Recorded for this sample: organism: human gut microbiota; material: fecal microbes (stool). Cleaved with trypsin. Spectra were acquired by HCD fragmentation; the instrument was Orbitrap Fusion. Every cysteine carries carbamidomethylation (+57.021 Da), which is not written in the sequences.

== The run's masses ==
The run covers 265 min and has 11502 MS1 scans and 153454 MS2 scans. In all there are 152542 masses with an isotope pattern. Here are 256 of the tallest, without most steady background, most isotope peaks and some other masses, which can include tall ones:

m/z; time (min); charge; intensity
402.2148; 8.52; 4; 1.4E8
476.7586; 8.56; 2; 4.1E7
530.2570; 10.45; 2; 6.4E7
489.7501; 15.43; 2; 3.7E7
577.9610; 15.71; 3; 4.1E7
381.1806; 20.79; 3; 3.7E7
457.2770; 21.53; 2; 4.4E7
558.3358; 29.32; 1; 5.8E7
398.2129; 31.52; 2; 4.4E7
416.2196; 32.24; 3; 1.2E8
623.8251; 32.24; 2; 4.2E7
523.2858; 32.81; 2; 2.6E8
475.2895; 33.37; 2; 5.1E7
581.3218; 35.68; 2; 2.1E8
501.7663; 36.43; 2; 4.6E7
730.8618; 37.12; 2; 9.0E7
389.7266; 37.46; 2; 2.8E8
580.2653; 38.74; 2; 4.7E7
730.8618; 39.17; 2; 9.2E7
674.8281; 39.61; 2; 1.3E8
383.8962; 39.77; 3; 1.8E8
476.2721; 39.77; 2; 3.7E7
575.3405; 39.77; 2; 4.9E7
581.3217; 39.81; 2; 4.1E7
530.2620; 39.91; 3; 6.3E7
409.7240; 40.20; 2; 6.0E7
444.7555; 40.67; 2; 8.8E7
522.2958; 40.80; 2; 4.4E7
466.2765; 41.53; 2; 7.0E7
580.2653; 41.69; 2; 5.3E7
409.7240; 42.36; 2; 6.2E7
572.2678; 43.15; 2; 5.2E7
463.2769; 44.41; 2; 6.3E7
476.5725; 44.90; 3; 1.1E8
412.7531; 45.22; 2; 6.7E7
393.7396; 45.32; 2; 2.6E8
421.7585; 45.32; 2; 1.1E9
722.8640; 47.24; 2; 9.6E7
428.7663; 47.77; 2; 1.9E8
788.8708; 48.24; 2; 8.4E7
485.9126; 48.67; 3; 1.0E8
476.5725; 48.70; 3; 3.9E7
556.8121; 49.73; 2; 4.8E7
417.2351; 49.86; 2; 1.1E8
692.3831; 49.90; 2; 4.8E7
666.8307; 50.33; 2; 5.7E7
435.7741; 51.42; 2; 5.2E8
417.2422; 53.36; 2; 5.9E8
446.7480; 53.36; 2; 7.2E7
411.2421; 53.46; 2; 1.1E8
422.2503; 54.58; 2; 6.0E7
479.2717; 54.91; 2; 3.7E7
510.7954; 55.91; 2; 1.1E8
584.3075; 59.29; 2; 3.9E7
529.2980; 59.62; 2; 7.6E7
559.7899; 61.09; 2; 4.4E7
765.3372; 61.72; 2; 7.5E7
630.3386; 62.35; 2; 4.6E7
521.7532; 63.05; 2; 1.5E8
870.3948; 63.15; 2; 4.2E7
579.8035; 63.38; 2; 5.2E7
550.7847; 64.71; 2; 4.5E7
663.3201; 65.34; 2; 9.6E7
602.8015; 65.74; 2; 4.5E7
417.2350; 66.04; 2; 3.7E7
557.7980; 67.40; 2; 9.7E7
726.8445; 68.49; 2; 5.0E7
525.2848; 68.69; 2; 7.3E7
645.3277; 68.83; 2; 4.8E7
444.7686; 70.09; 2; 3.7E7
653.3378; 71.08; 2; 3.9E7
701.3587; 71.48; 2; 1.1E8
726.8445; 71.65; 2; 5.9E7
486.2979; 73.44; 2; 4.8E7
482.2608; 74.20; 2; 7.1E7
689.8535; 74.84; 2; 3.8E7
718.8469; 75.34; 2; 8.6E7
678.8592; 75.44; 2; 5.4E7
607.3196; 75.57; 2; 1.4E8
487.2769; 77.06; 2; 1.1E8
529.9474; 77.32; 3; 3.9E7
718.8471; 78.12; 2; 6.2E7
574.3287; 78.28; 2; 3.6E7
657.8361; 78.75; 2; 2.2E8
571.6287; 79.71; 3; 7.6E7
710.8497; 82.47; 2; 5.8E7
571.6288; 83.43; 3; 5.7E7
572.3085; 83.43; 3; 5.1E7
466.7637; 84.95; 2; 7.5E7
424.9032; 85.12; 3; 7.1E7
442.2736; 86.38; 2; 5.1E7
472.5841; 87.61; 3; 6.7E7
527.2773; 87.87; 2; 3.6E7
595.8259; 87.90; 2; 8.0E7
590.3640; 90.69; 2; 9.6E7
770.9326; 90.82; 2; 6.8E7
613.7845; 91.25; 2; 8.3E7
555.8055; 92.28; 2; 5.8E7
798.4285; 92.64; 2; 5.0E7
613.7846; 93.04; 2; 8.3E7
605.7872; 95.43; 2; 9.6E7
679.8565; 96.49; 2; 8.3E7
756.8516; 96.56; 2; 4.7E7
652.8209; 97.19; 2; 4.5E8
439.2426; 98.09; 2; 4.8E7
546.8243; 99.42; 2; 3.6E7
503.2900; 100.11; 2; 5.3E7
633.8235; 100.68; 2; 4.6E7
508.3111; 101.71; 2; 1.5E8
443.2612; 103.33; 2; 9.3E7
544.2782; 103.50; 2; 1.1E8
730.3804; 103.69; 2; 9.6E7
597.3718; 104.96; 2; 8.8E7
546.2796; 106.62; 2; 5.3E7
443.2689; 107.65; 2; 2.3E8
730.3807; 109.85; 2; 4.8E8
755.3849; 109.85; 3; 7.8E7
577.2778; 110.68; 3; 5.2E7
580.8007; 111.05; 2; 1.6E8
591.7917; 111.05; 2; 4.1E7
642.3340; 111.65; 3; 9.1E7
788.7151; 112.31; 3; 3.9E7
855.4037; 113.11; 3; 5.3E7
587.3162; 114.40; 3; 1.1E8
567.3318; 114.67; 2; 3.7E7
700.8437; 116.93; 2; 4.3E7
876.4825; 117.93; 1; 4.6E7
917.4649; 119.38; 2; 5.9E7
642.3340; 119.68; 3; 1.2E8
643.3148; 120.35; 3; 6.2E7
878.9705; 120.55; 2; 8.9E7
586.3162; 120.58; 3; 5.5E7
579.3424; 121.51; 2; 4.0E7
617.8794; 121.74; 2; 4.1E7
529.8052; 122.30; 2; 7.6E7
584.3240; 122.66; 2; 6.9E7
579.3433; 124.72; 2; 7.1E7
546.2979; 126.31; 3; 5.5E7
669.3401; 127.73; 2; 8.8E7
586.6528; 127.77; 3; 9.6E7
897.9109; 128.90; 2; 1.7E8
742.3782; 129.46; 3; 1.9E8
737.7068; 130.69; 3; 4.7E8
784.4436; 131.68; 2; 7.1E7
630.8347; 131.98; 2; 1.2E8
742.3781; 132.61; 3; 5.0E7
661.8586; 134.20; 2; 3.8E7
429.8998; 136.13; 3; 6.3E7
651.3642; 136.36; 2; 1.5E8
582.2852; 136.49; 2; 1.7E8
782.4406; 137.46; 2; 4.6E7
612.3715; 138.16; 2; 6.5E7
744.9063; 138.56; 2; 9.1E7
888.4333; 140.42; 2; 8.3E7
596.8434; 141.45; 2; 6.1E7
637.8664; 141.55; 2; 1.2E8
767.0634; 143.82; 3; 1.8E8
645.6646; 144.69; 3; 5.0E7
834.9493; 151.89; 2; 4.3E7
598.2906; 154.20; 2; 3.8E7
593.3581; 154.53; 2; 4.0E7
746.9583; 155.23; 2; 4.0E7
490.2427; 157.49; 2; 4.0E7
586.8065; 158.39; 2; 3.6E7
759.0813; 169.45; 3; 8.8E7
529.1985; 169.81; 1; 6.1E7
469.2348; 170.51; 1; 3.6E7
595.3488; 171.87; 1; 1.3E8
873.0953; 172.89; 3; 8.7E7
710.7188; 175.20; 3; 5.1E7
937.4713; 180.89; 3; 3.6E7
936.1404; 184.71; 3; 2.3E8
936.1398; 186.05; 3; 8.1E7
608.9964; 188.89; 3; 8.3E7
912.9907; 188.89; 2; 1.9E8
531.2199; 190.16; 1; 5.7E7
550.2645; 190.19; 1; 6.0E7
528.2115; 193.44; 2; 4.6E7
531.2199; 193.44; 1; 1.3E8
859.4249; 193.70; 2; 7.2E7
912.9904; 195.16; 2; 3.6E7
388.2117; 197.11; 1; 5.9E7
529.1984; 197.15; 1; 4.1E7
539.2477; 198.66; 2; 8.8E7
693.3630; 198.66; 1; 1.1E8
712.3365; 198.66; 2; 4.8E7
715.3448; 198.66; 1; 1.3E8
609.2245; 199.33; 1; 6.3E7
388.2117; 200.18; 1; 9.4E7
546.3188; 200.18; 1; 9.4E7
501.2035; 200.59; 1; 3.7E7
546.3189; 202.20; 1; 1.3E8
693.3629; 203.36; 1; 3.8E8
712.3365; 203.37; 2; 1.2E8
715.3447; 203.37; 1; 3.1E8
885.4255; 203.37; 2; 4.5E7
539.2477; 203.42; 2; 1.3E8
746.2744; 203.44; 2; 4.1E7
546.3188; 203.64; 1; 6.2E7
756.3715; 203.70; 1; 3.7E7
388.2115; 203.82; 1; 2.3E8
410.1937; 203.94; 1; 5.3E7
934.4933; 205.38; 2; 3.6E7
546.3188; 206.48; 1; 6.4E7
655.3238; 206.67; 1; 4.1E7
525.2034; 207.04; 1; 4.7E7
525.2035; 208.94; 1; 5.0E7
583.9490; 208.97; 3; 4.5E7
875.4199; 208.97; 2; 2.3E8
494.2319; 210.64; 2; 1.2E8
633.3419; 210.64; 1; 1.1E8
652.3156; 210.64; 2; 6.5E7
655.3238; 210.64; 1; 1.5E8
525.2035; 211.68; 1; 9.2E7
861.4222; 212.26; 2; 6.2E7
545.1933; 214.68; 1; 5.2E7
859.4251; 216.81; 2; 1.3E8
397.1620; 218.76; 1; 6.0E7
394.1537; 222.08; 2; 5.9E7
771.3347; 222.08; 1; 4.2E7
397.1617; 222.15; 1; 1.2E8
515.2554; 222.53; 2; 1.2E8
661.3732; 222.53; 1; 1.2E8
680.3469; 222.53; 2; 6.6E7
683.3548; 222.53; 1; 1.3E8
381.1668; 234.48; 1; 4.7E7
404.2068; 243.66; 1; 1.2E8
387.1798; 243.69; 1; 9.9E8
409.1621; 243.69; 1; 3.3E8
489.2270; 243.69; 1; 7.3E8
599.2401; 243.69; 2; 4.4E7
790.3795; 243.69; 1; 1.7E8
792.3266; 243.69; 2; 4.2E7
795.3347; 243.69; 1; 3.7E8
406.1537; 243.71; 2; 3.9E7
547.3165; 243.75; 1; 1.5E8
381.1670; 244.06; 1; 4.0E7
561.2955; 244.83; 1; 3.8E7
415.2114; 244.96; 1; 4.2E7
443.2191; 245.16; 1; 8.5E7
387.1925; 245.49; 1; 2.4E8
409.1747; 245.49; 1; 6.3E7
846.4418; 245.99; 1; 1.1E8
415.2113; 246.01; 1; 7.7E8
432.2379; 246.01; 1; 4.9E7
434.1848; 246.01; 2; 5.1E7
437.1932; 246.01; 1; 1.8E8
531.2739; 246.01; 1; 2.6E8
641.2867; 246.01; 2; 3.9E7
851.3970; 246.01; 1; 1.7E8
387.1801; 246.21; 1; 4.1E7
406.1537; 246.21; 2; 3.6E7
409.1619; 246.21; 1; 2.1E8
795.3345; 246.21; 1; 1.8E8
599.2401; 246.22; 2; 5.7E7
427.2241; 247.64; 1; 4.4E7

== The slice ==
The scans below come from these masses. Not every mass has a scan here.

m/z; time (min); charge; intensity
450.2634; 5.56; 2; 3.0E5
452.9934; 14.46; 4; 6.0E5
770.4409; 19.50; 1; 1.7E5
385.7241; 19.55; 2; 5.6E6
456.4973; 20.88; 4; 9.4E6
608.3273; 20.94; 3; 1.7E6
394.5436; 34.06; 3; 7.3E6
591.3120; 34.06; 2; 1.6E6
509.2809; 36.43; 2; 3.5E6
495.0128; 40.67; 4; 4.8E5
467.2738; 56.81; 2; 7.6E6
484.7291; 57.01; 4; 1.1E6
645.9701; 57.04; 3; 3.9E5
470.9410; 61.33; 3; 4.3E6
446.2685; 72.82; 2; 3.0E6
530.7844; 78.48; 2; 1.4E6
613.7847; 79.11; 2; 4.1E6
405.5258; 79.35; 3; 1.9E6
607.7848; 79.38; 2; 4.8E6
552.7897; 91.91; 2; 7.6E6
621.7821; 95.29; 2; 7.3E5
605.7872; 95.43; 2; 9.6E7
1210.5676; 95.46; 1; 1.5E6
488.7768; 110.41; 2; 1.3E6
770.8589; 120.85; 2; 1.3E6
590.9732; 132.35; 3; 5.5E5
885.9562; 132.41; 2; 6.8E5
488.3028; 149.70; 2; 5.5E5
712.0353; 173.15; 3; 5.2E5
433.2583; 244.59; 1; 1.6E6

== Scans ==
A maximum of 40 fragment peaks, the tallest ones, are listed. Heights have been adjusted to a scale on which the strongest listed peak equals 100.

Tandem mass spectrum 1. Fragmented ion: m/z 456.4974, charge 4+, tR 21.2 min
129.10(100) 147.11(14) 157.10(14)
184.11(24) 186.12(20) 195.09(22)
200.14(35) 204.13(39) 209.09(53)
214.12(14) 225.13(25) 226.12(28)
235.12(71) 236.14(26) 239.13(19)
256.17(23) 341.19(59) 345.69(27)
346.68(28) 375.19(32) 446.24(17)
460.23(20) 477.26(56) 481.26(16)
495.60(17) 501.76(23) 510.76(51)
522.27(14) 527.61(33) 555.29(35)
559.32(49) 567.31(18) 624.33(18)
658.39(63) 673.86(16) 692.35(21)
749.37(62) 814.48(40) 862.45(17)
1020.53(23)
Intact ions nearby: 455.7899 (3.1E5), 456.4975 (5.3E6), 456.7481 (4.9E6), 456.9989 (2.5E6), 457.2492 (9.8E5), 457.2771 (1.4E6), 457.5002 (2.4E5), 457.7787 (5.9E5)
What it could be: unidentified

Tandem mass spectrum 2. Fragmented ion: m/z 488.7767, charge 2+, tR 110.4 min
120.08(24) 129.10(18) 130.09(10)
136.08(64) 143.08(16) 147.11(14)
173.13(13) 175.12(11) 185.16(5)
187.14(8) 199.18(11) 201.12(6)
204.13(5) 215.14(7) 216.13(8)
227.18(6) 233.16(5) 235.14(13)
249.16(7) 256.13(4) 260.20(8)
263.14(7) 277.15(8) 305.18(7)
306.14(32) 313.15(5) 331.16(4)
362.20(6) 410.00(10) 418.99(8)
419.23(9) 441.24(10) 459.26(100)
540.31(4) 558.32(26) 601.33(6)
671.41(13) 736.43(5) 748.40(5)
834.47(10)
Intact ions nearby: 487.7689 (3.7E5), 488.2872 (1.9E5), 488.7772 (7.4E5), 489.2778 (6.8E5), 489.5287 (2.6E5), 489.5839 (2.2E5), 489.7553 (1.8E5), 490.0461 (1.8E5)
What it could be:
1) [Carbamyl]-VYLVPGTGK - 0.90
Fragment annotation: 459.26 is y5 | 136.08 is imm. Y | 306.14 is b2 | 558.32 is y6 | 129.10 is y1-H2O | 143.08 is b1 | 147.11 is y1 | 671.41 is y7 | 834.47 is y8 | 441.24 is y5-H2O | 130.09 is y1-NH3 | 419.23 is b3 | 277.15 is internal YL | 249.16 is internal YL-CO | 305.18 is y3 | 362.20 is y4 | 204.13 is y2 | 313.15 is internal PGTG | 540.31 is y6-H2O | 256.13 is internal PGT

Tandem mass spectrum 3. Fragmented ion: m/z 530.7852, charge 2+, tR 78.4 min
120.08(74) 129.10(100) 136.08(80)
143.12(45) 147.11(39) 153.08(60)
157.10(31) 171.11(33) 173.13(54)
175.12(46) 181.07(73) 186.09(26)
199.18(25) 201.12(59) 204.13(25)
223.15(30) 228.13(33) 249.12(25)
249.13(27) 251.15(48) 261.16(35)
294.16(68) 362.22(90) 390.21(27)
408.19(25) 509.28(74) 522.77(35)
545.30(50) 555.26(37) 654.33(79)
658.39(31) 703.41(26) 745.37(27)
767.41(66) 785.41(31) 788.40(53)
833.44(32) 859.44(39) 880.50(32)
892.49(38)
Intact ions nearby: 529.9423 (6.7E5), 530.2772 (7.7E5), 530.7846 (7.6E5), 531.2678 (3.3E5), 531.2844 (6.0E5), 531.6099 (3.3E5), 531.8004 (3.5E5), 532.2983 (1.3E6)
What it could be:
1) [Carbamyl]-HLIVFM[Oxidation]NK - 0.90
Fragment annotation: 129.10 is y1-H2O | 654.33 is y5 | 120.08 is imm. F | 181.07 is b1 | 294.16 is b2 | 767.41 is y6 | 153.08 is a1 | 147.11 is y1 | 555.26 is y4 | 261.16 is y2 | 880.50 is y7 | 703.41 is y6-CH4SO | 408.19 is y3

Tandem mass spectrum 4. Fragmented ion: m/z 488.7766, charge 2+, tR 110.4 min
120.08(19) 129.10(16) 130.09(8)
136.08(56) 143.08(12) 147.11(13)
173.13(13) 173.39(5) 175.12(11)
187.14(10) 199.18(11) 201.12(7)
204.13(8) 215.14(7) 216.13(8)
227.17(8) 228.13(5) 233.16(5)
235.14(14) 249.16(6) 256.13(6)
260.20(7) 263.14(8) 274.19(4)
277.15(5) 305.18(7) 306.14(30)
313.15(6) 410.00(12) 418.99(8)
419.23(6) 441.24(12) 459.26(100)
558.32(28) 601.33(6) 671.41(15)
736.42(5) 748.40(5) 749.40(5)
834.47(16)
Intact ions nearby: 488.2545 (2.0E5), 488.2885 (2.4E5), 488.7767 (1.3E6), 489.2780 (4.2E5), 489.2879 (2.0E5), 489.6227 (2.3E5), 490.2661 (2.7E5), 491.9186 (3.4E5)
The same precursor as scan 2 and at about the same time. The peaks in common include scan 2's b3, y1, y2, y3, y5, y6, y7 and y8.
What it could be:
1) [Carbamyl]-VYLVPGTGK - 0.85
Fragment annotation: 459.26 is y5 | 136.08 is imm. Y | 306.14 is b2 | 558.32 is y6 | 129.10 is y1-H2O | 834.47 is y8 | 671.41 is y7 | 147.11 is y1 | 143.08 is b1 | 441.24 is y5-H2O | 130.09 is y1-NH3 | 204.13 is y2 | 305.18 is y3 | 249.16 is internal YL-CO | 256.13 is internal PGT | 313.15 is internal PGTG | 419.23 is b3 | 277.15 is internal YL

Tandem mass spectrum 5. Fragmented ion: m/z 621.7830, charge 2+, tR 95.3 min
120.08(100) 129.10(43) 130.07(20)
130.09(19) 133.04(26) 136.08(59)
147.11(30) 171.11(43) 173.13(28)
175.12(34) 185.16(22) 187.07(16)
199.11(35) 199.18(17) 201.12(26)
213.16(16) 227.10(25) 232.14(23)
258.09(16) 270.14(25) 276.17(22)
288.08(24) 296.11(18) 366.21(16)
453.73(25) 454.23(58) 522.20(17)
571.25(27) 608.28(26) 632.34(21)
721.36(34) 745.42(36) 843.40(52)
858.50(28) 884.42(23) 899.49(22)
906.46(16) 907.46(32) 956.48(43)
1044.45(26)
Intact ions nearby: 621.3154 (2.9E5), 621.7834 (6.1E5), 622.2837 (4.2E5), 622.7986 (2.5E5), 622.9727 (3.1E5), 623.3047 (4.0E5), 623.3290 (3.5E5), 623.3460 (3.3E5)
What it could be:
1) TPCYITGW[Dioxidation]GR - 0.85
Fragment annotation: 136.08 is imm. Y | 171.11 is a2 | 199.11 is b2 | 175.12 is y1 | 721.36 is y6 | 571.25 is y9^2 | 1044.45 is y8 | 133.04 is imm. C(cam) | 608.28 is y5 | 884.42 is y7 | 232.14 is y2 | 522.20 is b4

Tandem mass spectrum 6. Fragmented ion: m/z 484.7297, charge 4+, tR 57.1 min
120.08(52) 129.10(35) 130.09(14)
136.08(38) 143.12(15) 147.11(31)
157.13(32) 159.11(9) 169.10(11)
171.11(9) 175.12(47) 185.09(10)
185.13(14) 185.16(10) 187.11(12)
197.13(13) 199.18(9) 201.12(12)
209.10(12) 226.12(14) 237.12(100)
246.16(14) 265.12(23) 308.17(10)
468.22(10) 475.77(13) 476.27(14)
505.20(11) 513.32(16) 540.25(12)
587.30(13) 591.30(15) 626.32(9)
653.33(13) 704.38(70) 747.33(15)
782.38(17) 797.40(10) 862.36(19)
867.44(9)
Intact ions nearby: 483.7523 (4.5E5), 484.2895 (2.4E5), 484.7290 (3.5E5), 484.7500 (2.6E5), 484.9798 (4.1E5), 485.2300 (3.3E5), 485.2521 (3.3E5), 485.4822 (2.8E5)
What it could be:
1) AGQNKPAIFM[Oxidation]DCGFHAR - 0.90
Fragment annotation: 120.08 is imm. F | 175.12 is y1 | 862.36 is y7 | 747.33 is y6 | 246.16 is y2 | 587.30 is y5 | 505.20 is y8^2

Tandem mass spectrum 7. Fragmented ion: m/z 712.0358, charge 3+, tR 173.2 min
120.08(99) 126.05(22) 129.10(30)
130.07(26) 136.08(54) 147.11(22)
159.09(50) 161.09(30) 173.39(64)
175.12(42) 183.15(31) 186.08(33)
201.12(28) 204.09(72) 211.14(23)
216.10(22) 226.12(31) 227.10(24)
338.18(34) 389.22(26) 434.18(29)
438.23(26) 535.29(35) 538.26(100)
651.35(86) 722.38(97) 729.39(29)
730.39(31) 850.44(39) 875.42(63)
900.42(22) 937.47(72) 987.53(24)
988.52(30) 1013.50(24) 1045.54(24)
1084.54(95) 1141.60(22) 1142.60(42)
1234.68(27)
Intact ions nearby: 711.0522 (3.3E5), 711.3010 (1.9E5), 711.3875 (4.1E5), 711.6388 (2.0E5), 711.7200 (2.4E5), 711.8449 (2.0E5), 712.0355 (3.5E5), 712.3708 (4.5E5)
What it could be:
1) TSFNEAHIIAISQAIAEYR - 0.99
Fragment annotation: 538.26 is y4 | 120.08 is imm. F | 722.38 is y6 | 1084.54 is b10 | 651.35 is y5 | 937.47 is y8 | 136.08 is imm. Y | 175.12 is y1 | 850.44 is y7 | 338.18 is y2 | 161.09 is a2 | 201.12 is internal IS | 1234.68 is y11 | 1013.50 is b9 | 900.42 is b8 | 216.10 is internal SQ
Likely interfering peptide: IPPPPPAPYGPGIFPPPPPQP/3 at m/z 710.72, with 211.14 is b2 | 438.23 is y4 | 535.29 is y5 | 729.39 is y7 | 987.53 is b10 | 1141.60 is b12

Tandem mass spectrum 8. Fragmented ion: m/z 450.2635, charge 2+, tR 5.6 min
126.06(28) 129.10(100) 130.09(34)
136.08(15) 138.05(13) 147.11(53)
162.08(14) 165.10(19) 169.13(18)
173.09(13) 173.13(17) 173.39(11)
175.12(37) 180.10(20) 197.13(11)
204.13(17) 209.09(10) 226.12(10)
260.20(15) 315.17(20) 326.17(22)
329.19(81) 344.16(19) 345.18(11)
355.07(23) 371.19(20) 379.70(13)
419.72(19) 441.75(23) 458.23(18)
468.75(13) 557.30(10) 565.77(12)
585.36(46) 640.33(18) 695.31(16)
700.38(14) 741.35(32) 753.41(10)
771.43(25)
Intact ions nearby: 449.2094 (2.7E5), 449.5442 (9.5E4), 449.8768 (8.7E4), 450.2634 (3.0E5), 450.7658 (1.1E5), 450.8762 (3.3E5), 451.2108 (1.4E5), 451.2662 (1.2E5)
What it could be:
1) KADPEVLK - 0.99
Fragment annotation: 129.10 is y1-H2O | 147.11 is y1 | 585.36 is y5 | 130.09 is y1-NH3 | 771.43 is y7 | 441.75 is p-NH3^2 | 326.17 is internal PEV | 315.17 is b3 | 640.33 is b6 | 260.20 is y2 | 700.38 is y6 | 753.41 is b7

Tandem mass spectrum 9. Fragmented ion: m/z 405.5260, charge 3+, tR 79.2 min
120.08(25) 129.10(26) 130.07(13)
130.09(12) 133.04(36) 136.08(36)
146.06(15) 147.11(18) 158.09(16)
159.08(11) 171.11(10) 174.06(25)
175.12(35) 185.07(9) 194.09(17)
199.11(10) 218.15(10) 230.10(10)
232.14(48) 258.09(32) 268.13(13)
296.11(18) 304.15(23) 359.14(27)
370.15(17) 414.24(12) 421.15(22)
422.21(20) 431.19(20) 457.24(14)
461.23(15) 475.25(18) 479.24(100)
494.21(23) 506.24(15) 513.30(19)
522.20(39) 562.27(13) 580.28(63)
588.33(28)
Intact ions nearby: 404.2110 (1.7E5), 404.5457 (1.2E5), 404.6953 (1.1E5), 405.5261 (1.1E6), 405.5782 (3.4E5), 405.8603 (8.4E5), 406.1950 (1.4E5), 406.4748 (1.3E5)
Compared with scan 5, the neutral mass is about 28.00 Da lighter. The peaks in common include that scan's b2, b4, y1 and y2. Shifted by that mass: scan 5's y5 to 580.28.
What it could be:
1) TPCYITGW[Trp->Kynurenin]GR - 0.90
Fragment annotation: 479.24 is y4 | 580.28 is y5 | 232.14 is y2 | 522.20 is b4 | 133.04 is imm. C(cam) | 136.08 is imm. Y | 175.12 is y1 | 258.09 is internal PC | 359.14 is b3 | 494.21 is a4 | 421.15 is internal PCY | 422.21 is y3 | 158.09 is y1-NH3 | 461.23 is y4-H2O | 562.27 is y5-H2O | 159.08 is internal TG | 230.10 is internal PC-CO | 199.11 is b2 | 171.11 is a2

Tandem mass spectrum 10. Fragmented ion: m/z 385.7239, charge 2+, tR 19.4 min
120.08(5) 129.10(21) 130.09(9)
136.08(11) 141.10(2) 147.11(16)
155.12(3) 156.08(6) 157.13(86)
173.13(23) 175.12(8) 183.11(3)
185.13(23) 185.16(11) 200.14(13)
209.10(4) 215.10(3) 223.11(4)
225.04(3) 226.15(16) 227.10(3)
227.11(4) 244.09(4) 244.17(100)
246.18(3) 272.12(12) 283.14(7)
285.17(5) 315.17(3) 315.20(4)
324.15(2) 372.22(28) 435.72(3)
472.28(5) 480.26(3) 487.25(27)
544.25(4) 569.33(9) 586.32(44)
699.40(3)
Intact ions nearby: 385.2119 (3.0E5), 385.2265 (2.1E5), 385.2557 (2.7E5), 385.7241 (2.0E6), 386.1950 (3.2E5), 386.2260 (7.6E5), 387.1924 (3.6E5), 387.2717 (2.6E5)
What it could be:
1) ALVDGAPK - 0.99
Fragment annotation: 244.17 is y2 | 157.13 is a2 | 586.32 is y6 | 372.22 is y4 | 487.25 is y5 | 185.13 is b2 | 129.10 is y1-H2O | 226.15 is y2-H2O | 147.11 is y1 | 272.12 is internal VDG | 130.09 is y1-NH3 | 315.20 is y3 | 244.09 is internal DGA | 215.10 is internal VD | 699.40 is y7

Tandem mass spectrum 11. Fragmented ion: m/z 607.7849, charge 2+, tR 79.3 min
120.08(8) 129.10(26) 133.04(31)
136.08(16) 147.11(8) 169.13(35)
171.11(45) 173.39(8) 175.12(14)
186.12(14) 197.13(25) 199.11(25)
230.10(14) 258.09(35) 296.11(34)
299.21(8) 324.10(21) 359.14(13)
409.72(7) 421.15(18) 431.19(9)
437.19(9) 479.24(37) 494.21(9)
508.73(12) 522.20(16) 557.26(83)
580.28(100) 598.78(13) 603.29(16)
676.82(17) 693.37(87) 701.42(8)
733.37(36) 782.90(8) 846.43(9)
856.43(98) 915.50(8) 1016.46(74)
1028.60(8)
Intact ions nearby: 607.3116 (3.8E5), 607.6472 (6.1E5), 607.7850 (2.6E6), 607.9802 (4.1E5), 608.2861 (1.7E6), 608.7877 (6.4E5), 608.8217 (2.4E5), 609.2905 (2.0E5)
Same neutral mass as scan 9, at another charge and at about the same time. Shared peaks include scan 9's b2, b3, b4, y1, y4 and y5.
What it could be:
1) TPCYITGW[Trp->Kynurenin]GR - 0.85
Fragment annotation: 580.28 is y5 | 856.43 is y7 | 693.37 is y6 | 557.26 is y9^2 | 1016.46 is y8 | 171.11 is a2 | 479.24 is y4 | 258.09 is internal PC | 296.11 is internal CY-CO | 133.04 is imm. C(cam) | 199.11 is b2 | 324.10 is internal CY | 421.15 is internal PCY | 136.08 is imm. Y | 522.20 is b4 | 230.10 is internal PC-CO | 175.12 is y1 | 359.14 is b3 | 598.78 is p-H2O^2 | 508.73 is y8^2 | 437.19 is internal CYI | 494.21 is a4

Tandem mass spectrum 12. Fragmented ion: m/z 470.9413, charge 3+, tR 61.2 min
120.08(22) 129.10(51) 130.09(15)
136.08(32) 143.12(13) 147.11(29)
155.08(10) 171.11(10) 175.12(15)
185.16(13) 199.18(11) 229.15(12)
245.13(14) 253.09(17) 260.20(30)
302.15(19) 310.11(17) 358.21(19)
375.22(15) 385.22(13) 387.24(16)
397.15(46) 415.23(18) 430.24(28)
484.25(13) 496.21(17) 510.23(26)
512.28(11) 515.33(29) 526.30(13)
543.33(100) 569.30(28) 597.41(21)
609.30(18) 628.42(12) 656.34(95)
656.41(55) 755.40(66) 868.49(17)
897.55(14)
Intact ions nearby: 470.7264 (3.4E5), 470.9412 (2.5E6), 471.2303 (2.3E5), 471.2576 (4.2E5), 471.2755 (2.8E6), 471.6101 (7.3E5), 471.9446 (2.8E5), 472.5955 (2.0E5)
What it could be:
1) KGPFIIVSGHDLK - 0.99
Fragment annotation: 543.33 is b5 | 656.34 is y6 | 755.40 is y7 | 656.41 is b6 | 129.10 is y1-H2O | 397.15 is internal SGHD | 260.20 is y2 | 147.11 is y1 | 515.33 is a5 | 569.30 is y5 | 430.24 is b4 | 120.08 is imm. F | 302.15 is internal GPF | 358.21 is internal PFI | 415.23 is internal GPFI | 253.09 is internal HD | 868.49 is y8 | 310.11 is internal GHD | 375.22 is y3 | 130.09 is y1-NH3 | 245.13 is internal PF | 526.30 is b5-NH3 | 628.42 is a6 | 512.28 is y4 | 155.08 is internal GP

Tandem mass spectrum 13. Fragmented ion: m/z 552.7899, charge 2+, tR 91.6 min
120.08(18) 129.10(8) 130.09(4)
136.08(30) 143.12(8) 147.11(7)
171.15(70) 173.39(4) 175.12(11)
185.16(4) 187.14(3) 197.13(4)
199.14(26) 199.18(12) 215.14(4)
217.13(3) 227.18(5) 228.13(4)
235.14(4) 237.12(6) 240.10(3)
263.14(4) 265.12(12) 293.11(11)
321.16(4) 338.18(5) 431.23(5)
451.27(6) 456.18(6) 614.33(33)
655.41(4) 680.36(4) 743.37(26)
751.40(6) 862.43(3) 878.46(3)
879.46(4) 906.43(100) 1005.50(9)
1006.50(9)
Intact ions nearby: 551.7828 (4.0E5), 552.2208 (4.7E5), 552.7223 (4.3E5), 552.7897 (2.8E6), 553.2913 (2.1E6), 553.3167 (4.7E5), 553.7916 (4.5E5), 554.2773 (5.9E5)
What it could be:
1) VVYEYLYR - 0.99
Fragment annotation: 906.43 is y6 | 171.15 is a2 | 614.33 is y4 | 136.08 is imm. Y | 199.14 is b2 | 743.37 is y5 | 265.12 is internal YE-CO | 293.11 is internal YE | 175.12 is y1 | 1006.50 is y7 13C | 1005.50 is y7 | 456.18 is internal YEY | 451.27 is y3 | 338.18 is y2 | 263.14 is internal VY | 235.14 is internal VY-CO | 321.16 is y2-NH3

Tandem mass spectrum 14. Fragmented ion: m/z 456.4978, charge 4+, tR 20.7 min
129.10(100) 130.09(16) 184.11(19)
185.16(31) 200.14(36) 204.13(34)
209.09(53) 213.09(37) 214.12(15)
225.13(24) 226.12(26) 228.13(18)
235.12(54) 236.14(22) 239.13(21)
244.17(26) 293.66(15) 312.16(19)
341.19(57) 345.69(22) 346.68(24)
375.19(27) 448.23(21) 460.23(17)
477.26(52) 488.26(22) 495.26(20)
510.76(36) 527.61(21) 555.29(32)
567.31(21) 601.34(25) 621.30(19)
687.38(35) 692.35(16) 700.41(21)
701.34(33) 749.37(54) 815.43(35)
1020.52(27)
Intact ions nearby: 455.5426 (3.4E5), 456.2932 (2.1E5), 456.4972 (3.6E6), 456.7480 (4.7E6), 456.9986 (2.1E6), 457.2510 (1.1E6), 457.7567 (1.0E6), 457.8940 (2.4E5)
What it could be: no confident match

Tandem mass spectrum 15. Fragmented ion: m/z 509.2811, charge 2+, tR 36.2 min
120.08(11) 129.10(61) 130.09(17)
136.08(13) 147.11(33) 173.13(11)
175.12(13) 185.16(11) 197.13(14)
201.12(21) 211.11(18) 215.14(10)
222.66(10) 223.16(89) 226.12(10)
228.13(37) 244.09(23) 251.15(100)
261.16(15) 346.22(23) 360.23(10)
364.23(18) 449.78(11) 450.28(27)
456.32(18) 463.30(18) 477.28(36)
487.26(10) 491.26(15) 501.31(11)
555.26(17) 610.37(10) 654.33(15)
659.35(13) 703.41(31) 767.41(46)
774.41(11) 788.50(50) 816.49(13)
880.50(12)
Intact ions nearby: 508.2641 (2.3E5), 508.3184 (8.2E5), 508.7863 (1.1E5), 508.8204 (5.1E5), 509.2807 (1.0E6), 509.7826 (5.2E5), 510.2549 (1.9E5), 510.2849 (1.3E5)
Relative to scan 3, the neutral mass is about 43.01 Da lighter. The peaks in common include scan 3's y1, y2, y4, y5, y6 and y7. Shifted by that mass: scan 3's b2 to 251.15.
What it could be:
1) HLIVFM[Oxidation]NK - 0.99
Fragment annotation: 251.15 is b2 | 223.16 is a2 | 129.10 is y1-H2O | 767.41 is y6 | 477.28 is p-CH4SO^2 | 147.11 is y1 | 703.41 is y6-CH4SO | 346.22 is b3-H2O | 463.30 is b4 | 364.23 is b3 | 130.09 is y1-NH3 | 555.26 is y4 | 491.26 is y4-CH4SO | 261.16 is y2 | 654.33 is y5 | 816.49 is y7-CH4SO | 880.50 is y7 | 120.08 is imm. F | 610.37 is b5 | 360.23 is internal IVF

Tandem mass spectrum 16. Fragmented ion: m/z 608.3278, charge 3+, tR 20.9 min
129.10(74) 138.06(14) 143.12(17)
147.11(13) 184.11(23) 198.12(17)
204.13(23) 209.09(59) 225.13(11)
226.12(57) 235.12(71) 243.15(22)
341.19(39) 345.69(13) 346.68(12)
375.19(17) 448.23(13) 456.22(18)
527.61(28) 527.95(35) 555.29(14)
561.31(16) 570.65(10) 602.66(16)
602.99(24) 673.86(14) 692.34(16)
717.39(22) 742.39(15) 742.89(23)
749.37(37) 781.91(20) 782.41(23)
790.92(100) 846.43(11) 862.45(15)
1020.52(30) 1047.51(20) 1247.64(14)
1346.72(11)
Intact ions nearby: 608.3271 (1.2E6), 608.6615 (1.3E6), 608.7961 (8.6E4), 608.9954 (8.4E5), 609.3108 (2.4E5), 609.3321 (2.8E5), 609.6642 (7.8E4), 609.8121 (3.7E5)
What it could be: not identified

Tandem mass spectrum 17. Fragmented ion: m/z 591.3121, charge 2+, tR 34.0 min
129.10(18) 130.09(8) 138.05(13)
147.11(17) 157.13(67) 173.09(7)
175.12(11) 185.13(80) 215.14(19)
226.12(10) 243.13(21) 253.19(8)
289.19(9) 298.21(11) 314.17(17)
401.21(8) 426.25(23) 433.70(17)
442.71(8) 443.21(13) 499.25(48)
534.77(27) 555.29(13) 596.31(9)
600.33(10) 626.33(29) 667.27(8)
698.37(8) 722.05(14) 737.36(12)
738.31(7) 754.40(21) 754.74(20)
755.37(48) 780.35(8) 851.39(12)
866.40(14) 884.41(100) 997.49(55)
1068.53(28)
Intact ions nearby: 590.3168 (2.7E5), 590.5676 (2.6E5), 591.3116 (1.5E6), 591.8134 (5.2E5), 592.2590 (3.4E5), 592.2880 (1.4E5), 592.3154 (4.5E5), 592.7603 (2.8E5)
What it could be:
1) IALEEAEHAAK - 0.99
Fragment annotation: 884.41 is y8 | 185.13 is b2 | 157.13 is a2 | 997.49 is y9 | 499.25 is y9^2 | 755.37 is y7 | 626.33 is y6 | 1068.53 is y10 | 534.77 is y10^2 | 426.25 is y4 | 243.13 is internal LE | 215.14 is internal LE-CO | 129.10 is y1-H2O | 147.11 is y1 | 433.70 is y8-H2O^2 | 314.17 is internal ALE | 866.40 is y8-H2O | 555.29 is y5 | 443.21 is internal ALEE | 737.36 is y7-H2O | 298.21 is b3 | 289.19 is y3 | 442.71 is y8^2 | 130.09 is y1-NH3

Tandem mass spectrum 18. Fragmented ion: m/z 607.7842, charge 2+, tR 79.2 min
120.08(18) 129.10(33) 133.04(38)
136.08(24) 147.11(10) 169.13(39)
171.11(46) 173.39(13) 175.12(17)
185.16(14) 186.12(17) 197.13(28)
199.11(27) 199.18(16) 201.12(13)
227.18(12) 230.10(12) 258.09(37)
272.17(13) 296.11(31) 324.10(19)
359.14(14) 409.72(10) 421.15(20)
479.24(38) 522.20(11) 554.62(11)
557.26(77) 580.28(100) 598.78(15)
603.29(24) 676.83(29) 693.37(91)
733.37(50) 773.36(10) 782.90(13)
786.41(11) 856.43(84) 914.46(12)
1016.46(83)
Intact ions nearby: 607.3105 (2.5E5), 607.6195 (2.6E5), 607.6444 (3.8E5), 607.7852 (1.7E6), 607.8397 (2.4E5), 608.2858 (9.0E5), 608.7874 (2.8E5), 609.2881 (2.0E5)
Same precursor as scan 11 and at about the same time. Shared peaks include that scan's b4, y1, y4, y5, y6, y7, y8 and y9^2.
What it could be:
1) TPCYITGW[Trp->Kynurenin]GR - 0.85
Fragment annotation: 580.28 is y5 | 693.37 is y6 | 856.43 is y7 | 1016.46 is y8 | 557.26 is y9^2 | 171.11 is a2 | 133.04 is imm. C(cam) | 479.24 is y4 | 258.09 is internal PC | 296.11 is internal CY-CO | 199.11 is b2 | 136.08 is imm. Y | 421.15 is internal PCY | 324.10 is internal CY | 175.12 is y1 | 598.78 is p-H2O^2 | 359.14 is b3 | 230.10 is internal PC-CO | 522.20 is b4

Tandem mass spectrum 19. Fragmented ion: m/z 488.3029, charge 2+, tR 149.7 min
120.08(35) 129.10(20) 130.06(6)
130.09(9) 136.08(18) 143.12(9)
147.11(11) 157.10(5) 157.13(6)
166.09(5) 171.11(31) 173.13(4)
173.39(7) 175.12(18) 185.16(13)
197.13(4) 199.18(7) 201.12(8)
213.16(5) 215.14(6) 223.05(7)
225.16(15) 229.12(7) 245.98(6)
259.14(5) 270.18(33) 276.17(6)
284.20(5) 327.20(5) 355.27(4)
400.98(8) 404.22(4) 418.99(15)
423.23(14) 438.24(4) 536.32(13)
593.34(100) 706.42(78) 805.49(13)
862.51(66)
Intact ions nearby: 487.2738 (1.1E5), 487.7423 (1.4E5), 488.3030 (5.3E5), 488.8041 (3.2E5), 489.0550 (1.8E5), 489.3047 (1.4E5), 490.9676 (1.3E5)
What it could be:
1) IGVLGLFTR - 0.99
Fragment annotation: 593.34 is y5 | 706.42 is y6 | 862.51 is y8 | 120.08 is imm. F | 270.18 is b3 | 171.11 is b2 | 129.10 is internal GV-CO | 175.12 is y1 | 423.23 is y3 | 185.16 is internal VL-CO | 805.49 is y7 | 536.32 is y4 | 143.12 is a2 | 276.17 is y2 | 259.14 is y2-NH3 | 157.10 is internal GV | 213.16 is internal VL | 284.20 is internal LGL | 327.20 is internal GVLG

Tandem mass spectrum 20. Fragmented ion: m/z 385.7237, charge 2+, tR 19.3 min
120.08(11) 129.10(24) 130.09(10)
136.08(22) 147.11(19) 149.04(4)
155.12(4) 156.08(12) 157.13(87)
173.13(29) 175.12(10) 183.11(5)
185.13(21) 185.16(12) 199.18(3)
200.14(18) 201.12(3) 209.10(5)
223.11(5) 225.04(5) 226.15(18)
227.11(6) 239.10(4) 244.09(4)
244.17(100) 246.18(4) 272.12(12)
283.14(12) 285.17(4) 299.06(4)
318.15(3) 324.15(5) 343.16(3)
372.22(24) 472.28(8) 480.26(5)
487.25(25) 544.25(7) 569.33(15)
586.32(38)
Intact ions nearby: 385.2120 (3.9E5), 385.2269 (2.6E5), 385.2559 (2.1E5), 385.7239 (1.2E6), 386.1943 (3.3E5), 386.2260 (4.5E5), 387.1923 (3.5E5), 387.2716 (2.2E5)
Same precursor as scan 10 and at about the same time. Shared peaks include that scan's b2, y1, y2, y4, y5 and y6.
What it could be:
1) ALVDGAPK - 0.90
Fragment annotation: 244.17 is y2 | 157.13 is a2 | 586.32 is y6 | 487.25 is y5 | 372.22 is y4 | 129.10 is y1-H2O | 185.13 is b2 | 147.11 is y1 | 226.15 is y2-H2O | 272.12 is internal VDG | 130.09 is y1-NH3 | 244.09 is internal DGA | 343.16 is internal VDGA

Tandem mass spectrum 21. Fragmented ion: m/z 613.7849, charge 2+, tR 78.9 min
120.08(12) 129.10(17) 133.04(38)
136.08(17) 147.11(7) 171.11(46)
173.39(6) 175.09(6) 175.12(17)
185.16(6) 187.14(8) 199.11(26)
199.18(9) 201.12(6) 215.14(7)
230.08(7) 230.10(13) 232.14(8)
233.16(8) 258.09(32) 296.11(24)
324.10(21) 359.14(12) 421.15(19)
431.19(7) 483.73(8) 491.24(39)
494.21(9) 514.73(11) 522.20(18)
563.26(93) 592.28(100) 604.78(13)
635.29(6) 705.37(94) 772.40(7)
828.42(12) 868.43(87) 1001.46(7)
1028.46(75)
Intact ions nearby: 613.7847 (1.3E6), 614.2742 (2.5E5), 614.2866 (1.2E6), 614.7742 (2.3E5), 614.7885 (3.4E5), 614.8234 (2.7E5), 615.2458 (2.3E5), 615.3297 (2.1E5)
Against scan 9, this peptide measures about 12.00 Da heavier. Recurring here: that scan's b2, b3, b4, y1 and y2. Moved by the same mass: scan 9's y4 to 491.24, y5 to 592.28.
What it could be:
1) TPCYITGW[Oxidation]GR - 0.75
Fragment annotation: 592.28 is y5 | 705.37 is y6 | 563.26 is y9^2 | 868.43 is y7 | 1028.46 is y8 | 171.11 is a2 | 491.24 is y4 | 133.04 is imm. C(cam) | 258.09 is internal PC | 199.11 is b2 | 296.11 is internal CY-CO | 324.10 is internal CY | 421.15 is internal PCY | 522.20 is b4 | 175.12 is y1 | 136.08 is imm. Y | 604.78 is p-H2O^2 | 230.10 is internal PC-CO | 359.14 is b3 | 514.73 is y8^2 | 494.21 is a4 | 232.14 is y2 | 187.14 is internal IT-CO | 215.14 is internal IT | 635.29 is b5

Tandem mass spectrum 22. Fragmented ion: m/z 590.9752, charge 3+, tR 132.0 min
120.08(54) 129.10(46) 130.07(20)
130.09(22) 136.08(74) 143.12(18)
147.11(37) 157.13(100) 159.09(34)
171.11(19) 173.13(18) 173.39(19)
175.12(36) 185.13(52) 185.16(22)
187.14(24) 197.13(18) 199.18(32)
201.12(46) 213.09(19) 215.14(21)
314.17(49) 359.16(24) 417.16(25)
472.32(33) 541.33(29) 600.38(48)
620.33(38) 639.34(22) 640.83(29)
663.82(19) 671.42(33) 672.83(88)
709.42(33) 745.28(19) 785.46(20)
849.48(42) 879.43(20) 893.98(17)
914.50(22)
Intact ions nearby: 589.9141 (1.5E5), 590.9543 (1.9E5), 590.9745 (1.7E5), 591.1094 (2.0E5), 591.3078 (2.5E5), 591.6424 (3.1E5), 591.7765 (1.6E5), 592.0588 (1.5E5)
What it could be:
1) AIELPDAM[Oxidation]ENAGAALIR - 0.98
Fragment annotation: 157.13 is a2 | 672.83 is y13^2 | 185.13 is b2 | 314.17 is b3 | 600.38 is y6 | 175.12 is y1 | 671.42 is y7 | 472.32 is y4 | 640.83 is y13-CH4SO^2 | 639.34 is b6 | 914.50 is y9 | 785.46 is y8 | 663.82 is y13-H2O^2

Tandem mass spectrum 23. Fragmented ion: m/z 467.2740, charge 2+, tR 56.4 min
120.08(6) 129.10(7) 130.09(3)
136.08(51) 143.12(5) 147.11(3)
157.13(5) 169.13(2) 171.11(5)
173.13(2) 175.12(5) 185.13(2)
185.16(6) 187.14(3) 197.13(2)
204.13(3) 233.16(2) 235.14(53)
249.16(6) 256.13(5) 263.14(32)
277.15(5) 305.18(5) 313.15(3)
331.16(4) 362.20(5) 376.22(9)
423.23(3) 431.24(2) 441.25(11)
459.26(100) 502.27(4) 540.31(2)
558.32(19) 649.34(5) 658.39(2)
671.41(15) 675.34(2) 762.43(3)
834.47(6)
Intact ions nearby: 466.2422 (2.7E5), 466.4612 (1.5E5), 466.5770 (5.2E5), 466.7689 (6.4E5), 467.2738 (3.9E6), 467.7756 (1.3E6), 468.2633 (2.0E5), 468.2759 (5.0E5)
Against scan 4, the neutral mass is about 43.01 Da lighter. The peaks in common include scan 4's y1, y2, y3, y5, y6, y7 and y8. Shifted by that mass: scan 4's b2 to 263.14, b3 to 376.22.
What it could be:
1) VYLVPGTGK - 0.99
Fragment annotation: 459.26 is y5 | 235.14 is a2 | 136.08 is imm. Y | 263.14 is b2 | 558.32 is y6 | 671.41 is y7 | 441.25 is y5-H2O | 376.22 is b3 | 129.10 is y1-H2O | 834.47 is y8 | 249.16 is internal YL-CO | 277.15 is internal YL | 305.18 is y3 | 362.20 is y4 | 256.13 is internal PGT | 147.11 is y1 | 204.13 is y2 | 130.09 is y1-NH3 | 313.15 is internal PGTG | 169.13 is internal VP-CO | 197.13 is internal VP | 540.31 is y6-H2O

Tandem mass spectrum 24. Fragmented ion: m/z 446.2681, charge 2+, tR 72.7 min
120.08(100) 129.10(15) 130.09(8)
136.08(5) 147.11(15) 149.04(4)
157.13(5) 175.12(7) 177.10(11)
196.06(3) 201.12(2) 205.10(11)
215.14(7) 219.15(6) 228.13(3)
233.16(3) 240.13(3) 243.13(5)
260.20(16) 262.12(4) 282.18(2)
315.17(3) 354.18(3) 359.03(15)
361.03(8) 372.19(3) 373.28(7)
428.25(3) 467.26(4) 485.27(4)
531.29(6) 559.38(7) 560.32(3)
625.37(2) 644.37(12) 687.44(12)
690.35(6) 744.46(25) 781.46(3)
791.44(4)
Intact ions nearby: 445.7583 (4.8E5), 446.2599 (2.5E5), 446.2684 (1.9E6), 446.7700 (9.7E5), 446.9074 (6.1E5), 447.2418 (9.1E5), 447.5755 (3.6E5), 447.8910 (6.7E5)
What it could be:
1) FGGASVLLK - 0.99
Fragment annotation: 120.08 is imm. F | 744.46 is y8 | 260.20 is y2 | 147.11 is y1 | 129.10 is y1-H2O | 687.44 is y7 | 177.10 is a2 | 205.10 is b2 | 130.09 is y1-NH3 | 559.38 is y5 | 373.28 is y3 | 262.12 is b3 | 315.17 is internal GASV

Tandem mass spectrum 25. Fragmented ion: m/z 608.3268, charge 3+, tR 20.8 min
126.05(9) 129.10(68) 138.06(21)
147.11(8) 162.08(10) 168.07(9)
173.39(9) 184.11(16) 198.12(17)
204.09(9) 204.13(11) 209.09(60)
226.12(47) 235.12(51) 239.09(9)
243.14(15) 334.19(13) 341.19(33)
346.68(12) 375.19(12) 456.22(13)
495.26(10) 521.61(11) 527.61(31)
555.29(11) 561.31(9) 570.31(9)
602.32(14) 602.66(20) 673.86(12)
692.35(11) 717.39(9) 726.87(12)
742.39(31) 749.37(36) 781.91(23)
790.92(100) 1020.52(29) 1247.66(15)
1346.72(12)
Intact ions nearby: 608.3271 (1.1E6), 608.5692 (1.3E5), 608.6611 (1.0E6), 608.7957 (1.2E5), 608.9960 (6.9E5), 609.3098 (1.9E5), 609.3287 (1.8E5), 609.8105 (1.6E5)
What it could be: no reliable match

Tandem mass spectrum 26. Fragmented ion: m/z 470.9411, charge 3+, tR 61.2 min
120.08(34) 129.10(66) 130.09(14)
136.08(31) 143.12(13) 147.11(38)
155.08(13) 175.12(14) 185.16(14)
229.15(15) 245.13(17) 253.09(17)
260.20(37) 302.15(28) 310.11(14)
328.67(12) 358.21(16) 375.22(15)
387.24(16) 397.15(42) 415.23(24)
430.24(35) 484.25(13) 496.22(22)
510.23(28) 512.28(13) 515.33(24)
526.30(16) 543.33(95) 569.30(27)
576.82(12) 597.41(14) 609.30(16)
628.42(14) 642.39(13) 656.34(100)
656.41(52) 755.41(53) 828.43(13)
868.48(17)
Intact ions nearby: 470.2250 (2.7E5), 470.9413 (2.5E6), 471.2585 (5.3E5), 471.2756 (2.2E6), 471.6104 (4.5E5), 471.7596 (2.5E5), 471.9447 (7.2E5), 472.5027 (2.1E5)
The same precursor as scan 12 and at about the same time. Recurring here: scan 12's y1, y2, y3, y4, y5, y6, y7 and y8.
What it could be:
1) KGPFIIVSGHDLK - 0.99
Fragment annotation: 656.34 is y6 | 543.33 is b5 | 129.10 is y1-H2O | 755.41 is y7 | 656.41 is b6 | 397.15 is internal SGHD | 147.11 is y1 | 260.20 is y2 | 430.24 is b4 | 120.08 is imm. F | 302.15 is internal GPF | 569.30 is y5 | 515.33 is a5 | 415.23 is internal GPFI | 253.09 is internal HD | 868.48 is y8 | 245.13 is internal PF | 526.30 is b5-NH3 | 358.21 is internal PFI | 375.22 is y3 | 628.42 is a6 | 130.09 is y1-NH3 | 310.11 is internal GHD | 155.08 is internal GP | 512.28 is y4 | 328.67 is y6^2

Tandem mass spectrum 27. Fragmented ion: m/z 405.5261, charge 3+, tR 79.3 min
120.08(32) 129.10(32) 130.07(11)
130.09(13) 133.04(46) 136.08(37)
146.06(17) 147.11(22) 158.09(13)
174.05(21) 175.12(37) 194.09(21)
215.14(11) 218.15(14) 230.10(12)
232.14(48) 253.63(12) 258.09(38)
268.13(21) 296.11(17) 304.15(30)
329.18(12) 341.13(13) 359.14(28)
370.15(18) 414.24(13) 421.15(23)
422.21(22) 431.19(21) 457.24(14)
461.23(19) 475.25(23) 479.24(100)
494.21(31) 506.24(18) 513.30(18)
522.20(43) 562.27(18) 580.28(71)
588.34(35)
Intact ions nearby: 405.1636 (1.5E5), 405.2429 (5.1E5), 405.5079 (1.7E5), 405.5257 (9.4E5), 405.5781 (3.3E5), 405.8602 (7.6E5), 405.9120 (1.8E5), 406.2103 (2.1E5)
The same precursor as scan 9 and at about the same time. Recurring here: scan 9's b3, b4, y1, y2, y3, y4 and y5.
What it could be:
1) TPCYITGW[Trp->Kynurenin]GR - 0.90
Fragment annotation: 479.24 is y4 | 580.28 is y5 | 232.14 is y2 | 133.04 is imm. C(cam) | 522.20 is b4 | 258.09 is internal PC | 136.08 is imm. Y | 175.12 is y1 | 494.21 is a4 | 359.14 is b3 | 421.15 is internal PCY | 422.21 is y3 | 461.23 is y4-H2O | 562.27 is y5-H2O | 341.13 is b3-H2O | 158.09 is y1-NH3 | 230.10 is internal PC-CO | 215.14 is internal IT

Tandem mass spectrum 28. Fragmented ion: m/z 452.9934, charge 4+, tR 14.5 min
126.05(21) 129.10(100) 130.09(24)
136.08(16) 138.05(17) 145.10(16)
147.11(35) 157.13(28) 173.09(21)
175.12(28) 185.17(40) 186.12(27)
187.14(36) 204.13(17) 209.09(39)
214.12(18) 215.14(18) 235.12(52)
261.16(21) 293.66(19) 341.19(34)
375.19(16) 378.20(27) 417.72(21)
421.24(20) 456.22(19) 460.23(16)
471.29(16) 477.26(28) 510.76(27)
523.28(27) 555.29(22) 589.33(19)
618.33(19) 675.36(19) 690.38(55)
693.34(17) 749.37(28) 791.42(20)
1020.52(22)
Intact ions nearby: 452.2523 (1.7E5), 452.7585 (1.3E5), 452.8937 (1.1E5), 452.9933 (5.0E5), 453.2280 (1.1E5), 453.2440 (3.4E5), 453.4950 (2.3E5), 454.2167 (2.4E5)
What it could be:
1) NKPHVNVGTIGHVDHGK - 0.99
Fragment annotation: 129.10 is y1-H2O | 147.11 is y1 | 341.19 is y3 | 477.26 is b4 | 749.37 is y7 | 510.76 is y10^2 | 186.12 is y2-H2O | 130.09 is y1-NH3 | 555.29 is y5 | 1020.52 is y10 | 456.22 is y4 | 204.13 is y2 | 375.19 is y7^2 | 460.23 is b4-NH3

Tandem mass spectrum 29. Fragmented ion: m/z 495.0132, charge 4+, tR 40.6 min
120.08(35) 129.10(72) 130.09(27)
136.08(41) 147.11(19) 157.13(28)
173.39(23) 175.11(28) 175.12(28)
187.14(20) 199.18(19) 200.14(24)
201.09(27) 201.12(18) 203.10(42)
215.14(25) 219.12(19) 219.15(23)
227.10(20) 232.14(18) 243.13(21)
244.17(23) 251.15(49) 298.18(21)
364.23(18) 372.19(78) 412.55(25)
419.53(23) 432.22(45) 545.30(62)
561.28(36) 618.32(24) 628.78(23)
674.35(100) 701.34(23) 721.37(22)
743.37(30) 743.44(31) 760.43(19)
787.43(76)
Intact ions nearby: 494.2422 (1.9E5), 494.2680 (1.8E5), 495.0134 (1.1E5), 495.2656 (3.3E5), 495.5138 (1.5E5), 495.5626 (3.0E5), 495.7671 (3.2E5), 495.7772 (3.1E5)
What it could be:
1) KPVSKDSPETYEEALKR - 0.60
Fragment annotation: 136.08 is imm. Y | 561.28 is y9-NH3^2 | 175.12 is y1 | 412.55 is y10^3 | 200.14 is y3-NH3^2 | 618.32 is y10^2

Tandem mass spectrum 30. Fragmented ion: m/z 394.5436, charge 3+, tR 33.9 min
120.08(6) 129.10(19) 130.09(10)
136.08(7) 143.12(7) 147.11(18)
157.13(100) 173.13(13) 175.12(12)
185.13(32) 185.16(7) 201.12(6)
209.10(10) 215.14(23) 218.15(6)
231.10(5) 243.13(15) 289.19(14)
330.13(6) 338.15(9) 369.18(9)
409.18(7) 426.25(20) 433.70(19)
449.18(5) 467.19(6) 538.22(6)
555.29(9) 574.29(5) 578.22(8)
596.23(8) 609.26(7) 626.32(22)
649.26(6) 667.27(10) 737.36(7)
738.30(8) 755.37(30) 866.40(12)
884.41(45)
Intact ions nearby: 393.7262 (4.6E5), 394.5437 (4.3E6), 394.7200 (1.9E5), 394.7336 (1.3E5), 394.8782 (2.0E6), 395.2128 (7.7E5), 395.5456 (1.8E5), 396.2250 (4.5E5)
Same neutral mass as scan 17, at another charge and at about the same time. The peaks in common include that scan's b2, y1, y3, y4, y5, y6, y7 and y8.
What it could be:
1) IALEEAEHAAK - 0.99
Fragment annotation: 157.13 is a2 | 884.41 is y8 | 185.13 is b2 | 755.37 is y7 | 215.14 is internal LE-CO | 626.32 is y6 | 426.25 is y4 | 129.10 is y1-H2O | 433.70 is y8-H2O^2 | 147.11 is y1 | 243.13 is internal LE | 289.19 is y3 | 866.40 is y8-H2O | 209.10 is internal HA | 130.09 is y1-NH3 | 338.15 is internal AEH | 555.29 is y5 | 369.18 is y7-H2O^2 | 409.18 is internal AEHA | 737.36 is y7-H2O | 201.12 is y2-NH3 | 218.15 is y2 | 467.19 is internal EAEH | 330.13 is internal EEA

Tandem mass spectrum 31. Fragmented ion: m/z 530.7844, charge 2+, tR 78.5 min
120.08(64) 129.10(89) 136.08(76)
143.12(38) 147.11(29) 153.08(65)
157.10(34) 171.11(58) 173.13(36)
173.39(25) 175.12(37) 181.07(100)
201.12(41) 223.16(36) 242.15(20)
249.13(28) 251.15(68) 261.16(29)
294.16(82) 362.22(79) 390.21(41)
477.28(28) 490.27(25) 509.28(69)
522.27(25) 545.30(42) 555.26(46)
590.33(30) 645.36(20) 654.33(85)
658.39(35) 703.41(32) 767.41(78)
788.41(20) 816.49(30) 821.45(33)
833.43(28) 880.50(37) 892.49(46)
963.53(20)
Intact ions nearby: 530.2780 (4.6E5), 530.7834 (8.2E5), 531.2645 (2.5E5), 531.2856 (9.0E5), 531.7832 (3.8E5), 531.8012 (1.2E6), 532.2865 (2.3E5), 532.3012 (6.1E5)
Same precursor as scan 3 and at about the same time. Shared peaks include scan 3's b1, b2, y1, y2, y4, y5, y6 and y7.
What it could be:
1) [Carbamyl]-HLIVFM[Oxidation]NK - 0.90
Fragment annotation: 181.07 is b1 | 129.10 is y1-H2O | 654.33 is y5 | 294.16 is b2 | 767.41 is y6 | 153.08 is a1 | 120.08 is imm. F | 555.26 is y4 | 880.50 is y7 | 703.41 is y6-CH4SO | 590.33 is y5-CH4SO | 816.49 is y7-CH4SO | 147.11 is y1 | 261.16 is y2 | 522.27 is p-NH3^2

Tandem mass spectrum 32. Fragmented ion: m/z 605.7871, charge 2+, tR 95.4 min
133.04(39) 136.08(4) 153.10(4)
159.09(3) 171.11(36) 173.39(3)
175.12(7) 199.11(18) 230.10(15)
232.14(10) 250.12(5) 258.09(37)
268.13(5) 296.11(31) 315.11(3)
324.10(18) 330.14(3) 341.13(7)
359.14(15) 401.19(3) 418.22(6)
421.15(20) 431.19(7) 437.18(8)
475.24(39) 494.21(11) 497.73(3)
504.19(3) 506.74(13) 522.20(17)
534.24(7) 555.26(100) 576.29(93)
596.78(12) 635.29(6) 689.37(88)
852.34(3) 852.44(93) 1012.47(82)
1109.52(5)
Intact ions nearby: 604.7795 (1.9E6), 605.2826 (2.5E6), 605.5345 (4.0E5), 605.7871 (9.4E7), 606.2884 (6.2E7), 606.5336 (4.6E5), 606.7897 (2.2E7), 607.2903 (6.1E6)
Relative to scan 18, this peptide measures about 3.99 Da lighter. Shared peaks include scan 18's b2, b3, b4 and y1. Moved by the same mass: that scan's y4 to 475.24, y5 to 576.29, y6 to 689.37, y7 to 852.44, y8 to 1012.47.
What it could be:
1) TPCYITGWGR - 0.99
Fragment annotation: 555.26 is y9^2 | 576.29 is y5 | 852.44 is y7 | 689.37 is y6 | 1012.47 is y8 | 133.04 is imm. C(cam) | 475.24 is y4 | 258.09 is internal PC | 171.11 is a2 | 296.11 is internal CY-CO | 421.15 is internal PCY | 199.11 is b2 | 324.10 is internal CY | 522.20 is b4 | 359.14 is b3 | 230.10 is internal PC-CO | 506.74 is y8^2 | 596.78 is p-H2O^2 | 494.21 is a4 | 232.14 is y2 | 437.18 is internal CYI | 175.12 is y1 | 534.24 is internal PCYI | 341.13 is b3-H2O | 418.22 is y3 | 635.29 is b5 | 1109.52 is y9 | 136.08 is imm. Y | 497.73 is y8-H2O^2 | 504.19 is b4-H2O | 401.19 is y3-NH3 | 159.09 is imm. W

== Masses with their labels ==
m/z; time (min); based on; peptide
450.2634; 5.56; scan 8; KADPEVLK
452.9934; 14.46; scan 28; NKPHVNVGTIGHVDHGK
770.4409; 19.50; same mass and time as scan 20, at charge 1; ALVDGAPK
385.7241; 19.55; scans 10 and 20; ALVDGAPK
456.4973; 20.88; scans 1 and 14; unknown
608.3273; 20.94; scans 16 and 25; unknown
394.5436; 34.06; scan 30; IALEEAEHAAK
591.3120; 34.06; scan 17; IALEEAEHAAK
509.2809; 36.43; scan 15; HLIVFM[Oxidation]NK
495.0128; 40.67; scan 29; KPVSKDSPETYEEALKR (uncertain)
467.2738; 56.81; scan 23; VYLVPGTGK
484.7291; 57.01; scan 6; AGQNKPAIFM[Oxidation]DCGFHAR
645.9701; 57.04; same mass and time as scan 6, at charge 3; AGQNKPAIFM[Oxidation]DCGFHAR
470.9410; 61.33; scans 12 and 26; KGPFIIVSGHDLK
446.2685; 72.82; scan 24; FGGASVLLK
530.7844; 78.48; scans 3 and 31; [Carbamyl]-HLIVFM[Oxidation]NK
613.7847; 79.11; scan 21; TPCYITGW[Oxidation]GR (uncertain)
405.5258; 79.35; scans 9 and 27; TPCYITGW[Trp->Kynurenin]GR
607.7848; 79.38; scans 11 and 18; TPCYITGW[Trp->Kynurenin]GR
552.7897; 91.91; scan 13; VVYEYLYR
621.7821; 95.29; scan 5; TPCYITGW[Dioxidation]GR
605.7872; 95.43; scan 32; TPCYITGWGR
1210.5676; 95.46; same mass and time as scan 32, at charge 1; TPCYITGWGR
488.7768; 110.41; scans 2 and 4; [Carbamyl]-VYLVPGTGK
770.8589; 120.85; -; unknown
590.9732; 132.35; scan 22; AIELPDAM[Oxidation]ENAGAALIR
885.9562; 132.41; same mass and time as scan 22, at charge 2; AIELPDAM[Oxidation]ENAGAALIR
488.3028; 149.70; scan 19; IGVLGLFTR
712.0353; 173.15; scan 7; TSFNEAHIIAISQAIAEYR
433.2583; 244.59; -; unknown